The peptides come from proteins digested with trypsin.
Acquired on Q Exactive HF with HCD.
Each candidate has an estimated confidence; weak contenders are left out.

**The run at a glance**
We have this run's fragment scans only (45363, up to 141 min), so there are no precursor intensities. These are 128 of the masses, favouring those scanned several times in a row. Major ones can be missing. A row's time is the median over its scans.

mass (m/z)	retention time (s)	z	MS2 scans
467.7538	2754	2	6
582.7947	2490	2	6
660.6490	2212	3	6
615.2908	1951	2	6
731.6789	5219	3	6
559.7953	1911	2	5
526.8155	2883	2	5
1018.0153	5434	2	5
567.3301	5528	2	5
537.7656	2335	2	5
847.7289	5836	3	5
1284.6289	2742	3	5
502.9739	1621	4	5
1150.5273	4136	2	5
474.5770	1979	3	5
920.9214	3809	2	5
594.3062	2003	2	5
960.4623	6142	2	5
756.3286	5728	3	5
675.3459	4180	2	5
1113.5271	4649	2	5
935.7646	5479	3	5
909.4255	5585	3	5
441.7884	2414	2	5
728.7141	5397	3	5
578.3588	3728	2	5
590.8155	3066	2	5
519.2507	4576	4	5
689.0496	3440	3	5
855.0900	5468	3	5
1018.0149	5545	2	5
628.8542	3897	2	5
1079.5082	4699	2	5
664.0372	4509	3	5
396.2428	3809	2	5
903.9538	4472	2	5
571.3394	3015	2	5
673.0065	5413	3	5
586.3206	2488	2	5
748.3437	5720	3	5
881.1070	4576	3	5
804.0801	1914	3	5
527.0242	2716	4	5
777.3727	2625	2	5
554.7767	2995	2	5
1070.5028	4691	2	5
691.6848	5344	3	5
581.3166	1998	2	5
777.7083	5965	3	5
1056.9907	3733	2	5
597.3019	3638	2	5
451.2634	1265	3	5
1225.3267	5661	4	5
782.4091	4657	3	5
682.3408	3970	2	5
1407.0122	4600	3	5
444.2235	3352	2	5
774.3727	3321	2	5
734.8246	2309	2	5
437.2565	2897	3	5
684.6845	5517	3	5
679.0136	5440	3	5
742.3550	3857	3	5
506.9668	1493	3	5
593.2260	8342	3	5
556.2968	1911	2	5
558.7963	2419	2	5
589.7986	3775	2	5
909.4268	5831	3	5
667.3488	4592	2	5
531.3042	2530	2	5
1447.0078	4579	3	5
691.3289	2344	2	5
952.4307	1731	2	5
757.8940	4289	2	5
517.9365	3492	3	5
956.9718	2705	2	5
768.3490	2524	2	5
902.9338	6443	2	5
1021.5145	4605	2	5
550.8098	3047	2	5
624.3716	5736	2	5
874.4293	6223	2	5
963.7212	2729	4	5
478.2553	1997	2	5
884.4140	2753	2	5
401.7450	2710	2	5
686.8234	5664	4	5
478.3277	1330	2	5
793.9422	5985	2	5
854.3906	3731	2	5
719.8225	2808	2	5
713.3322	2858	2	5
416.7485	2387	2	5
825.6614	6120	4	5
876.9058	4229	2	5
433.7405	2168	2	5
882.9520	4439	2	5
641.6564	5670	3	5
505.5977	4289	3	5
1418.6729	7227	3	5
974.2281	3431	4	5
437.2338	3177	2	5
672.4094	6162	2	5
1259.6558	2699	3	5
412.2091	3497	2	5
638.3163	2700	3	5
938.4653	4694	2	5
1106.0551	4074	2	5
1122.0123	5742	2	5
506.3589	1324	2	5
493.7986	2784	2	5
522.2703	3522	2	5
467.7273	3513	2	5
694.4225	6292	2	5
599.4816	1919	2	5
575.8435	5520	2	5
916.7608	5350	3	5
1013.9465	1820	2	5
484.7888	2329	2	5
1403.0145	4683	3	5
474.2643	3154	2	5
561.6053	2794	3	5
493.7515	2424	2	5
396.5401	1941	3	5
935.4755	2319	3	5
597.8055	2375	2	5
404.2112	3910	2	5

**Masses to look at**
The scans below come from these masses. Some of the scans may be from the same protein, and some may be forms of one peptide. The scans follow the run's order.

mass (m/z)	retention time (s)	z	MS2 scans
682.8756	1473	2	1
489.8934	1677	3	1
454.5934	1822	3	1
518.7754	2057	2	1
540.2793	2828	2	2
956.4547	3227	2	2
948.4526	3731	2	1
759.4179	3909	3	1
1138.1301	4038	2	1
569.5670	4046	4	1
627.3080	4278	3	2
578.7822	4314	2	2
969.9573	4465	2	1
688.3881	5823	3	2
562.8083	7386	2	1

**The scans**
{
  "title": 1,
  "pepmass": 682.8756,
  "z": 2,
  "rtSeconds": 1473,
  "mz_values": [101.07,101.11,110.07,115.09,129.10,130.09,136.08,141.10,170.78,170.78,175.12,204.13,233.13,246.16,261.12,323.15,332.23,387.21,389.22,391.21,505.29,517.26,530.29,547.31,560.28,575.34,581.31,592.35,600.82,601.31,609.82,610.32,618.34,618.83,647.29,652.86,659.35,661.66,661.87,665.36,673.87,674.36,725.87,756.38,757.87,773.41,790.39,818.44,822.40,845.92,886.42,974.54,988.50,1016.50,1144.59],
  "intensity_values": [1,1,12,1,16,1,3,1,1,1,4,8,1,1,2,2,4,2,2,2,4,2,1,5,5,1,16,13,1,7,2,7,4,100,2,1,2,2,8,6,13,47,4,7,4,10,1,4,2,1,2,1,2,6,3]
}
Identified fragments:
204.13,y2 +GK
332.23,y3 +K
592.35,y5 +PY
818.44,y7 +PE
974.54,y8 +R
391.21,b3 +AYR
547.31,b4 +R
773.41,b6 +PE
387.21,b6++
517.26,b8++ +PY
581.31,b9++ +K
609.82,b10++ +G
129.10,y1-H2O
130.09,y1-NH3
530.29,b4-NH3
756.38,b6-NH3
1016.50,b8-NH3
1144.59,b9-NH3
600.82,b10-H2O++
601.31,b10-NH3++
673.87,p-H2O++
674.36,p-NH3++
233.13,internal-PY-CO
261.12,internal-PY
389.22,internal-PYK
101.11,imm K
136.08,imm Y
Suggested sequence: AYRRPEPYKGK (confidence 99%)

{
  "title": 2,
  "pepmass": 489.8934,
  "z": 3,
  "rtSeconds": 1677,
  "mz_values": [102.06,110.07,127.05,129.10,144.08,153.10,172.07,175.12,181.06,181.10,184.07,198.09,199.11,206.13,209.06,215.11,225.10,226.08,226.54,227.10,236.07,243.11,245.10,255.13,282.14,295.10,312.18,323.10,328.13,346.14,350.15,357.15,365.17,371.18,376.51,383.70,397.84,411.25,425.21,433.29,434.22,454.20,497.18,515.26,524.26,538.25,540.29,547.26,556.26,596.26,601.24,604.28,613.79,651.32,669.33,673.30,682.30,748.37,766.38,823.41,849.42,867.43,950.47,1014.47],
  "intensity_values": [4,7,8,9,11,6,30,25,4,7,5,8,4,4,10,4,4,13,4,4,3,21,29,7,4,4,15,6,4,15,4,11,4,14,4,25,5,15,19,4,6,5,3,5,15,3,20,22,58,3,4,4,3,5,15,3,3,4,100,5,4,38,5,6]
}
Identified fragments: none
Suggested sequence: no reliable match

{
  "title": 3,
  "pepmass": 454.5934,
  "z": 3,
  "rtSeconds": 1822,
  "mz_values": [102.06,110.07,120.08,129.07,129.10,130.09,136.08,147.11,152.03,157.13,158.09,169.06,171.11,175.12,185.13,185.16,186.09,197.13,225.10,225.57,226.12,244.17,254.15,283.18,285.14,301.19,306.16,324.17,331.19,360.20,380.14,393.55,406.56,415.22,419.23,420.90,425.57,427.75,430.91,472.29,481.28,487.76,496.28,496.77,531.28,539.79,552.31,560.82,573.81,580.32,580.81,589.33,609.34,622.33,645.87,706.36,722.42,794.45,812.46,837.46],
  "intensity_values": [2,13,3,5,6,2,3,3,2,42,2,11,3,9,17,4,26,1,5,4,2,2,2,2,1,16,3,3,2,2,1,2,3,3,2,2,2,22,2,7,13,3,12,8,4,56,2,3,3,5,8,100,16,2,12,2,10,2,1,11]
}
Identified fragments:
175.12,y1 +R
472.29,y4 +PLS
427.75,y7++ +PRE
496.28,y8++ +H
539.79,y9++ +S
360.20,y9+++
589.33,y10++ +V
645.87,y11++ +L
430.91,y11+++
185.13,b2 +AL
158.09,y1-NH3
837.46,y7-NH3
419.23,y7-NH3++
487.76,y8-NH3++
531.28,y9-NH3++
580.32,y10-H2O++
580.81,y10-NH3++
157.13,a2
225.10,internal-SH
306.16,internal-VSH-H2O
324.17,internal-VSH
102.06,imm E
110.07,imm H
Suggested sequence: ALVSHPREPLSR (confidence 99%)

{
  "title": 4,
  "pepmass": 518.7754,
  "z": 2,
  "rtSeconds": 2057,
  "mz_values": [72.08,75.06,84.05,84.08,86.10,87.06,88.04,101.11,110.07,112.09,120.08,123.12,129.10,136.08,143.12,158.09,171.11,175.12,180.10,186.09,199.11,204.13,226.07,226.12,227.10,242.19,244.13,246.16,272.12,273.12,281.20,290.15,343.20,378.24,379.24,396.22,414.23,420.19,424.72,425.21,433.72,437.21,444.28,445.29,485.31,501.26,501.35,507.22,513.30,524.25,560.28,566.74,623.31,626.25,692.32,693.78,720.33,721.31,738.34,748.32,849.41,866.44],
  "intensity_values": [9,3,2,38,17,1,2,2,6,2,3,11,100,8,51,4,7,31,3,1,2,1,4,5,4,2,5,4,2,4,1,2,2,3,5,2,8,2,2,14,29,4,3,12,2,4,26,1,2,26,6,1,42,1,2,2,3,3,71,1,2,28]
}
Identified fragments:
175.12,y1 +R
290.15,y2 +D
437.21,y3 +F
524.25,y4 +S
623.31,y5 +V
738.34,y6 +D
866.44,y7 +K
433.72,y7++
171.11,b2 +GI
414.23,b4 +KD
513.30,b5 +V
158.09,y1-NH3
273.12,y2-NH3
420.19,y3-NH3
507.22,y4-NH3
720.33,y6-H2O
721.31,y6-NH3
849.41,y7-NH3
424.72,y7-H2O++
425.21,y7-NH3++
281.20,b3-H2O
396.22,b4-H2O
199.11,b4-NH3++
143.12,a2
485.31,a5
242.19,internal-IK
244.13,internal-KD
343.20,internal-KDV
72.08,imm V
84.08,imm K-NH3
86.10,imm L/I
88.04,imm D
101.11,imm K
112.09,imm R-NH3
120.08,imm F
Suggested sequence: GIKDVSFDR (confidence 99%)

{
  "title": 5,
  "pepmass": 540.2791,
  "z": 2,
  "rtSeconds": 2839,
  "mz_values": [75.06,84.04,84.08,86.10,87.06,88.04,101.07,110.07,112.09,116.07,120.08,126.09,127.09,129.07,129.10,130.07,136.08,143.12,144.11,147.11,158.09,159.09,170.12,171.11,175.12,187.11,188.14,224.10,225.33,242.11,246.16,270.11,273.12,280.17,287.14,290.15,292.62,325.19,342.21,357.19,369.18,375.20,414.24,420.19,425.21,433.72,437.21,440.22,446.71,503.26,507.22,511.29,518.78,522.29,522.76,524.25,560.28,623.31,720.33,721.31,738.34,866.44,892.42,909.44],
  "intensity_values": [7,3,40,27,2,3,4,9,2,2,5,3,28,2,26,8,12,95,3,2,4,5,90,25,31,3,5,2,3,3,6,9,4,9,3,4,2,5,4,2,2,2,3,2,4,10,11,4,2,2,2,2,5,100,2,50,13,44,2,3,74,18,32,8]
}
Relative to scan 4, this peptide measures about 43.01 Da heavier. The peaks in common include scan 4's b2, y1, y2, y3, y4, y5 and y6. Moved by the same mass: scan 4's y7 to 909.44.
Identified fragments:
175.12,y1 +R
290.15,y2 +D
437.21,y3 +F
524.25,y4 +S
623.31,y5 +V
738.34,y6 +D
909.44,y7 +K[+43.0058]
171.11,b2 +GI
342.21,b3 +K[+43.0058]
158.09,y1-NH3
273.12,y2-NH3
420.19,y3-NH3
507.22,y4-NH3
720.33,y6-H2O
721.31,y6-NH3
892.42,y7-NH3
446.71,y7-NH3++
503.26,y8-NH3++
325.19,b3-NH3
440.22,b4-NH3
143.12,a2
187.11,internal-VS
287.14,internal-K[+43.0058]D
86.10,imm L/I
88.04,imm D
112.09,imm R-NH3
120.08,imm F
Suggested sequence: GIK[+43.0058]DVSFDR (confidence 90%)

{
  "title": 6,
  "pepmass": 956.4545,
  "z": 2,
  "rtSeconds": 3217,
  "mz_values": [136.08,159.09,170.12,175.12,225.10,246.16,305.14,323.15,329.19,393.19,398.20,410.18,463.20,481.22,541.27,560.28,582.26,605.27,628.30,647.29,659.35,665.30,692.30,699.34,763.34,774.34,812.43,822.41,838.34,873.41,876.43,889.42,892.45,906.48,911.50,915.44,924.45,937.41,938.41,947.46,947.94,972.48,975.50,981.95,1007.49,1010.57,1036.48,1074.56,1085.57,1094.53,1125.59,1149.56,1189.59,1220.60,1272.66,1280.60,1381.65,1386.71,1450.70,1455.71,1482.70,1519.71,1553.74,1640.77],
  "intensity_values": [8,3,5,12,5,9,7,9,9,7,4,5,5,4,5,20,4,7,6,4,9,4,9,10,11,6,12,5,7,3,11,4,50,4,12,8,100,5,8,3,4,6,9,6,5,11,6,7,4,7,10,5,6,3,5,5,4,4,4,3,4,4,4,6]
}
Identified fragments:
175.12,y1 +R
393.19,y3 +AM[+15.9949]
605.27,y5 +PD
692.30,y6 +S
763.34,y7 +A
876.43,y8 +I
975.50,y9 +V
1074.56,y10 +V
1189.59,y11 +D
1450.70,y13 +NF
838.34,b7
937.41,b8 +V
1036.48,b9 +V
1149.56,b10 +I
1220.60,b11 +A
1519.71,b14 +SPD
329.19,y3-CH4SO
541.27,y5-CH4SO
628.30,y6-CH4SO
699.34,y7-CH4SO
812.43,y8-CH4SO
911.50,y9-CH4SO
1010.57,y10-CH4SO
1125.59,y11-CH4SO
1272.66,y12-CH4SO
1386.71,y13-CH4SO
398.20,b4-CH4SO
774.34,b7-CH4SO
873.41,b8-CH4SO
972.48,b9-CH4SO
1085.57,b10-CH4SO
1455.71,b14-CH4SO
924.45,p-CH4SO++
947.94,p-NH3++
Suggested sequence: KGEM[+15.9949]NFDVVIASPDAM[+15.9949]R (confidence 99%)

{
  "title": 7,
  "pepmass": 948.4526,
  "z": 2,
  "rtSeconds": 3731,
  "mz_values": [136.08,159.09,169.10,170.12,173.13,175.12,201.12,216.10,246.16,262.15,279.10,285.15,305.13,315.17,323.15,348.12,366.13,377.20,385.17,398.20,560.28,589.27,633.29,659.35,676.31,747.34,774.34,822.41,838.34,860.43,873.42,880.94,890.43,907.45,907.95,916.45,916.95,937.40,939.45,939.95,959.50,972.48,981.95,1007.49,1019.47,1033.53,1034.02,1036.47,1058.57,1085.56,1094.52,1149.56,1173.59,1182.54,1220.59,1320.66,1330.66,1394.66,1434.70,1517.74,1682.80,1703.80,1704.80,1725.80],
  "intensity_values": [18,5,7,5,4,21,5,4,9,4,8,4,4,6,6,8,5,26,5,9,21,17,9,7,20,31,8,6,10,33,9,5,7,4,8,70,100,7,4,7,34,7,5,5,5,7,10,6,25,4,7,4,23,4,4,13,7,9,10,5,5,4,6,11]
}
Compared with scan 6, the neutral mass is about 16.00 Da lighter. Shared peaks include that scan's b7, b8, b9, b10, b11 and y1. Shifted by that mass: scan 6's y3 to 377.20, y5 to 589.27, y6 to 676.31, y7 to 747.34, y8 to 860.43.
Identified fragments:
175.12,y1 +R
377.20,y3 +AM
589.27,y5 +PD
676.31,y6 +S
747.34,y7 +A
860.43,y8 +I
959.50,y9 +V
1058.57,y10 +V
1173.59,y11 +D
1320.66,y12 +F
1434.70,y13 +N
315.17,b3 +KGE
838.34,b7
937.40,b8 +V
1036.47,b9 +V
1149.56,b10 +I
1220.59,b11 +A
1517.74,y14-CH4SO
1703.80,y16-CH4SO
169.10,b2-NH3
398.20,b4-CH4SO
774.34,b7-CH4SO
972.48,b9-CH4SO
1085.56,b10-CH4SO
916.45,p-CH4SO++
939.45,p-H2O++
916.95,p-CH4SO++ isotope
939.95,p-H2O++ isotope
1704.80,y16-CH4SO isotope
Suggested sequence: KGEM[+15.9949]NFDVVIASPDAMR (confidence 99%)

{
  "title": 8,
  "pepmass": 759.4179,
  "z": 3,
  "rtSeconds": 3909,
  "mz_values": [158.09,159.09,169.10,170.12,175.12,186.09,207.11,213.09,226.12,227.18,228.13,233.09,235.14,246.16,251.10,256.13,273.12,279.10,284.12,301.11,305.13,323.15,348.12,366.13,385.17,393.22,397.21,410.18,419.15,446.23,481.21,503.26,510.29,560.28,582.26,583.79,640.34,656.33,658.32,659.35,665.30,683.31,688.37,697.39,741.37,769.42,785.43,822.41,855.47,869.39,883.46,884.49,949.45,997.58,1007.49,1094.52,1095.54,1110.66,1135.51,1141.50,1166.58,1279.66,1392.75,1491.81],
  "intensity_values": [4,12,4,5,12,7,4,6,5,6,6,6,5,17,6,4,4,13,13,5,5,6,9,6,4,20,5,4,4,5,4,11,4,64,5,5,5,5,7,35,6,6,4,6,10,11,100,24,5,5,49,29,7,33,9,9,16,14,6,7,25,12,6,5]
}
Identified fragments:
175.12,y1 +R
688.37,y6
785.43,y7 +P
393.22,y7++
884.49,y8 +V
997.58,y9 +L
1110.66,y10 +I
697.39,y13++ +PN[+0.9840]A
883.46,b8
1095.54,b10 +PN[+0.9840]
1166.58,b11 +A
583.79,b11++
1279.66,b12 +I
640.34,b12++
1392.75,b13 +L
1491.81,b14 +V
158.09,y1-NH3
855.47,a8
186.09,internal-QG
213.09,internal-PN[+0.9840]
226.12,internal-QP
227.18,internal-IL
284.12,internal-PN[+0.9840]A
397.21,internal-PN[+0.9840]AI
510.29,internal-PN[+0.9840]AIL
Suggested sequence: ARIDEGIQPN[+0.9840]AILVPQQGVTR (confidence 85%)

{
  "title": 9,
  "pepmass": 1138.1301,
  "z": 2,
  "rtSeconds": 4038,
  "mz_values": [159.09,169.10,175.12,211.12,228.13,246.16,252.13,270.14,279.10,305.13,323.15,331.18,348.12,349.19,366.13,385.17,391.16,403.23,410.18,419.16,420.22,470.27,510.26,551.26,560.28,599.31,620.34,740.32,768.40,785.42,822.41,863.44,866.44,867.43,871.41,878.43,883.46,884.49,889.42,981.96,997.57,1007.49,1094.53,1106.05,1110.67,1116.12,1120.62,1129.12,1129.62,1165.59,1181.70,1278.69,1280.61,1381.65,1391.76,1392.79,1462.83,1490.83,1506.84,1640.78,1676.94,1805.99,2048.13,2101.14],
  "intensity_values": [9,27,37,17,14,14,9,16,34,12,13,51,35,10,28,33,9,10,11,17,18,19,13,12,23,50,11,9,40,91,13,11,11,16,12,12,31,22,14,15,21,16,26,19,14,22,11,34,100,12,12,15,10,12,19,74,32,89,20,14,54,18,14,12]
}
Against scan 8, this peptide measures about 0.99 Da lighter. The peaks in common include that scan's b8, y1, y7, y8, y9 and y10. Shifted by that mass: that scan's b11 to 1165.59, b12 to 1278.69, b13 to 1391.76, b14 to 1490.83.
Identified fragments:
175.12,y1 +R
785.42,y7
884.49,y8 +V
997.57,y9 +L
1110.67,y10 +I
1181.70,y11 +A
1392.79,y13 +PN
2048.13,y19
883.46,b8
1165.59,b11 +PNA
1278.69,b12 +I
1391.76,b13 +L
1490.83,b14 +V
2101.14,b20
768.40,y7-NH3
211.12,b2-NH3
866.44,b8-NH3
1462.83,a14
1129.12,p-H2O++
1129.62,p-NH3++
510.26,internal-PQQGV
Suggested sequence: ARIDEGIQPNAILVPQQGVTR (confidence 90%)

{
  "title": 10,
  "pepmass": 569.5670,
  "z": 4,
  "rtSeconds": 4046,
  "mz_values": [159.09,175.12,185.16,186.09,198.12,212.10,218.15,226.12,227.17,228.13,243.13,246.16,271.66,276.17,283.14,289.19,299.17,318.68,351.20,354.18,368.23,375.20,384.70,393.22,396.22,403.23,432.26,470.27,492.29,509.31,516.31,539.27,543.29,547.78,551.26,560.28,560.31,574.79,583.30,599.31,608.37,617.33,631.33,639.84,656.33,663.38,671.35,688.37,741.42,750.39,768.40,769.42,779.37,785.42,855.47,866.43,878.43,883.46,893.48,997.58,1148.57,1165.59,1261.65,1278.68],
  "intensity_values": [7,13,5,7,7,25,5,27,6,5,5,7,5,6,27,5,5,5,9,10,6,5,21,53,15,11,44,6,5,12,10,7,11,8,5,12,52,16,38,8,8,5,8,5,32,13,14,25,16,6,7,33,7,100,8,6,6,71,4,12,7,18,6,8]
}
The same neutral mass as scan 9, at another charge and at about the same time. Shared peaks include scan 9's b8, b11, b12, y1, y7 and y9.
Identified fragments:
175.12,y1 +R
276.17,y2 +T
432.26,y4 +GV
560.31,y5 +Q
688.37,y6 +Q
785.42,y7 +P
393.22,y7++
997.58,y9 +LV
883.46,b8
547.78,b10++ +PN
1165.59,b11 +A
583.30,b11++
1278.68,b12 +I
639.84,b12++
543.29,y5-NH3
271.66,y5-H2O++
671.35,y6-NH3
768.40,y7-NH3
384.70,y7-NH3++
866.43,b8-NH3
539.27,b10-NH3++
1148.57,b11-NH3
574.79,b11-NH3++
1261.65,b12-NH3
631.33,b12-NH3++
855.47,a8
186.09,internal-NA
198.12,internal-QP-CO
212.10,internal-PN
226.12,internal-QP
227.17,internal-IL
283.14,internal-PNA
299.17,internal-GIQ
354.18,internal-PQQ
396.22,internal-GIQP
509.31,internal-PNAIL
608.37,internal-PNAILV
Suggested sequence: ARIDEGIQPNAILVPQQGVTR (confidence 99%)

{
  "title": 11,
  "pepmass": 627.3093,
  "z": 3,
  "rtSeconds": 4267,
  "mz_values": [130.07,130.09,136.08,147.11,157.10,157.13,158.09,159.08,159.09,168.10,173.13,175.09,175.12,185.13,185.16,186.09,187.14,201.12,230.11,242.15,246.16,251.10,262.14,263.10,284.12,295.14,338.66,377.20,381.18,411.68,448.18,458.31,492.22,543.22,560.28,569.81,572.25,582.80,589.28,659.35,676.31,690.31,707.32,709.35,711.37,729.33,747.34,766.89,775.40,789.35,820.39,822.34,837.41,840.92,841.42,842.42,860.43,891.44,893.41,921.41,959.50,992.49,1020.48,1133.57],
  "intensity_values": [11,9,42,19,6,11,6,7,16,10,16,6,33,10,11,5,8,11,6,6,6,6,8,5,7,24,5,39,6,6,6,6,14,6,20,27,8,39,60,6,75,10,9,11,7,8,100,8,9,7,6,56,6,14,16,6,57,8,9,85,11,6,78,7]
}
Compared with scan 7, this peptide measures about 15.98 Da lighter. Recurring here: that scan's y1, y3, y5, y6, y7, y8 and y9. Moved by the same mass: scan 7's b7 to 822.34, b8 to 921.41, b9 to 1020.48, b10 to 1133.57.
Identified fragments:
175.12,y1 +R
377.20,y3 +AM
492.22,y4 +D
589.28,y5 +P
295.14,y5++
676.31,y6 +S
338.66,y6++
747.34,y7 +A
860.43,y8 +I
959.50,y9 +V
707.32,b6
822.34,b7 +D
411.68,b7++
921.41,b8 +V
1020.48,b9 +V
1133.57,b10 +I
158.09,y1-NH3
572.25,y5-NH3
729.33,y7-H2O
842.42,y8-H2O
543.22,b5-NH3
893.41,a8
992.49,a9
157.13,internal-IA-CO
159.08,internal-AS
185.13,internal-IA
263.10,internal-FD
284.12,internal-PDA
Suggested sequence: KGEMNFDVVIASPDAMR (confidence 99%)

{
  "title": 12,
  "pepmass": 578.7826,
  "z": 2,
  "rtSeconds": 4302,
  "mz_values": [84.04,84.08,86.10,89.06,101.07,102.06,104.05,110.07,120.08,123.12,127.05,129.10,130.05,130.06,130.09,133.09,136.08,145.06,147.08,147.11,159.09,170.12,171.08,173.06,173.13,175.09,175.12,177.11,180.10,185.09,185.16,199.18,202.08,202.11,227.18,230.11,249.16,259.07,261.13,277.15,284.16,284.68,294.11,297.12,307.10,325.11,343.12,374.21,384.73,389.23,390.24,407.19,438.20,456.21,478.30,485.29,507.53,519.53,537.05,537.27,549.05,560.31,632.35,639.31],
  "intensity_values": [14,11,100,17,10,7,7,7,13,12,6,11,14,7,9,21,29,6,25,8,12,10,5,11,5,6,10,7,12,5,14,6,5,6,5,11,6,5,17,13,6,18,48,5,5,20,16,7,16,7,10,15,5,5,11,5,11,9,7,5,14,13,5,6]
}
Identified fragments:
147.08,y1 +Q
294.11,y2 +M[+15.9949]
407.19,y3 +L
173.06,b2 +GD
130.05,y1-NH3
230.11,y2-CH4SO
343.12,b4-H2O
456.21,b5-H2O
145.06,a2
374.21,internal-LLM[+15.9949]
390.24,internal-IYL
537.27,internal-YLLM[+15.9949]
84.04,imm Q-NH3
86.10,imm L/I
101.07,imm Q
104.05,imm M
136.08,imm Y
Suggested sequence: GDSTIYLLM[+15.9949]Q (confidence 90%)

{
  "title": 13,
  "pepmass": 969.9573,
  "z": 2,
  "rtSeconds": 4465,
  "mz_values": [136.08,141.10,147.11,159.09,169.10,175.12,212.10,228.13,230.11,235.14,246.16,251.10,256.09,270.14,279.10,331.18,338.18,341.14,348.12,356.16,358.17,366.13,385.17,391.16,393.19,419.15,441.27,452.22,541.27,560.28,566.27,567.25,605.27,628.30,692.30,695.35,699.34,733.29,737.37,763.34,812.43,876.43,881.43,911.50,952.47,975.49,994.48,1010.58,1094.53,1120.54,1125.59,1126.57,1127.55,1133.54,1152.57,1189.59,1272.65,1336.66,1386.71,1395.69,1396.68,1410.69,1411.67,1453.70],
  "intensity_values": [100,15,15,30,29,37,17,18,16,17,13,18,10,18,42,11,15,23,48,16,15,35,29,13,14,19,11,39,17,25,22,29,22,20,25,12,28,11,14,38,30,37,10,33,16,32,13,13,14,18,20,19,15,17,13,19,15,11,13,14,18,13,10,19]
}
Against scan 6, the neutral mass is about 27.01 Da heavier. Recurring here: scan 6's y1, y3, y5, y6, y7, y8, y9 and y11.
Identified fragments:
175.12,y1 +R
393.19,y3 +AM[+15.9949]
605.27,y5 +PD
692.30,y6 +S
763.34,y7 +A
876.43,y8 +I
975.49,y9 +V
1189.59,y11 +DV
1336.66,y12 +F
358.17,b3 +K[+43.0058]GE
541.27,y5-CH4SO
628.30,y6-CH4SO
699.34,y7-CH4SO
812.43,y8-CH4SO
911.50,y9-CH4SO
1125.59,y11-CH4SO
1272.65,y12-CH4SO
212.10,b2-NH3
341.14,b3-NH3
733.29,b6-NH3
Suggested sequence: K[+43.0058]GEMNFDVVIASPDAM[+15.9949]R (confidence 85%)

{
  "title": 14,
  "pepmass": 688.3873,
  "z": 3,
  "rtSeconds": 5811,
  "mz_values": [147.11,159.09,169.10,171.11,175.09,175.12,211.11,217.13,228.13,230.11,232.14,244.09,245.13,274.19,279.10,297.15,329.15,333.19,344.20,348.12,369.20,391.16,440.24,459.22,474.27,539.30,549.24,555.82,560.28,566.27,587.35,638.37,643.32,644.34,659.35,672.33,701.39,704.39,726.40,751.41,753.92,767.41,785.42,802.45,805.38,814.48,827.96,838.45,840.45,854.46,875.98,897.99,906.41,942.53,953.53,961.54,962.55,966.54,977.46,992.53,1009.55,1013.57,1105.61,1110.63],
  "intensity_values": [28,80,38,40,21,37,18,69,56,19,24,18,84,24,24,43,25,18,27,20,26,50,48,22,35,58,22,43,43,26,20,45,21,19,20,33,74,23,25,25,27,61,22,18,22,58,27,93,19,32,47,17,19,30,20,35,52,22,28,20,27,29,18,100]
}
Identified fragments:
175.12,y1 +R
274.19,y2 +V
474.27,y4 +AE
587.35,y5 +I
701.39,y6 +N
814.48,y7 +I
942.53,y8 +Q
1013.57,y9 +A
1110.63,y10 +P
555.82,y10++
726.40,b6
854.46,b8 +AG
953.53,b9 +V
228.13,internal-AGV
297.15,internal-PAQ
Suggested sequence: K[+100.0160]VVADIAGVPAQINIAEVR (confidence 85%)

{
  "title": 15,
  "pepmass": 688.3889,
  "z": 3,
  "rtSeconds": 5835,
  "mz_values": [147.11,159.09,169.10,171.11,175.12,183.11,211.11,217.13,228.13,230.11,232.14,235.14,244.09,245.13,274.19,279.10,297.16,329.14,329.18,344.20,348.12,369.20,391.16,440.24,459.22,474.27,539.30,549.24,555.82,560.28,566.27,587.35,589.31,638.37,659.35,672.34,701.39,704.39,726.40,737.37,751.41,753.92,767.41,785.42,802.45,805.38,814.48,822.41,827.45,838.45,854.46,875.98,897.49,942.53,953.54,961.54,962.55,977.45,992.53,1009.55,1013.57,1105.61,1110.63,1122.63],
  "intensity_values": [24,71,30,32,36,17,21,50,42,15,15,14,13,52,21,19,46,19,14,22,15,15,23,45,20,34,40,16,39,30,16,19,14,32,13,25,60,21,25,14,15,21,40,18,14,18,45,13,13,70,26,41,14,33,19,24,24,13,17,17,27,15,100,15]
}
The same precursor as scan 14 and at about the same time. Recurring here: scan 14's y4, y5, y6, y7, y8, y9, y10 and y10++.
Identified fragments:
175.12,y1 +R
274.19,y2 +V
474.27,y4 +AE
587.35,y5 +I
701.39,y6 +N
814.48,y7 +I
942.53,y8 +Q
1013.57,y9 +A
1110.63,y10 +P
555.82,y10++
726.40,b6
854.46,b8 +AG
953.54,b9 +V
228.13,internal-AGV
297.16,internal-PAQ
Suggested sequence: K[+100.0160]VVADIAGVPAQINIAEVR (confidence 85%)

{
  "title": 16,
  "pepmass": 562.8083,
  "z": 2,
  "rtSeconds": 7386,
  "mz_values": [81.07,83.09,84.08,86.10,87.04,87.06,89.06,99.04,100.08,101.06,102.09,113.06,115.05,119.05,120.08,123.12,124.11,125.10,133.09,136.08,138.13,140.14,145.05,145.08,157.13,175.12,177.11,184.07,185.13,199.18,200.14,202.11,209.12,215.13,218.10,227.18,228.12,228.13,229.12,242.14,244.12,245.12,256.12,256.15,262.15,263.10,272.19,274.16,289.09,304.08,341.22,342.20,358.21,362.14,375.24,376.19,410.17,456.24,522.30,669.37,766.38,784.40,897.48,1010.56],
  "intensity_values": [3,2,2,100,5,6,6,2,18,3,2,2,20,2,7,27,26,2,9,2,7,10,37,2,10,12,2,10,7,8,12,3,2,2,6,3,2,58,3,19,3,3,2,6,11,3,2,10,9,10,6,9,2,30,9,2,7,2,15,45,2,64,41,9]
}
Identified fragments:
175.12,y1 +R
262.15,y2 +S
375.24,y3 +L
522.30,y4 +F
669.37,y5 +F
784.40,y6 +D
897.48,y7 +L
1010.56,y8 +L
115.05,b1 +[+43.0058]-A
228.13,b2 +L
341.22,b3 +L
456.24,b4 +D
245.12,y2-NH3
358.21,y3-NH3
766.38,y6-H2O
87.06,a1
200.14,a2
199.18,internal-LL-CO
227.18,internal-LL
229.12,internal-LD
263.10,internal-DF
342.20,internal-LLD
376.19,internal-LDF
410.17,internal-DFF
86.10,imm L/I
120.08,imm F
Suggested sequence: [+43.0058]-ALLDFFLSR (confidence 90%)

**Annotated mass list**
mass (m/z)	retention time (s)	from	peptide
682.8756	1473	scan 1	AYRRPEPYKGK
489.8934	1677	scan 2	not assigned
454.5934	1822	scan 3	ALVSHPREPLSR
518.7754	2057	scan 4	GIKDVSFDR
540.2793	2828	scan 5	GIK[+43.0058]DVSFDR
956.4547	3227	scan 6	KGEM[+15.9949]NFDVVIASPDAM[+15.9949]R
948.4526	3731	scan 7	KGEM[+15.9949]NFDVVIASPDAMR
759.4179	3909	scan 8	ARIDEGIQPN[+0.9840]AILVPQQGVTR
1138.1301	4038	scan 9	ARIDEGIQPNAILVPQQGVTR
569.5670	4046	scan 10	ARIDEGIQPNAILVPQQGVTR
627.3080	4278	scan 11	KGEMNFDVVIASPDAMR
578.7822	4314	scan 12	GDSTIYLLM[+15.9949]Q
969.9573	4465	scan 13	K[+43.0058]GEMNFDVVIASPDAM[+15.9949]R
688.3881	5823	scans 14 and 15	K[+100.0160]VVADIAGVPAQINIAEVR
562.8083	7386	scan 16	[+43.0058]-ALLDFFLSR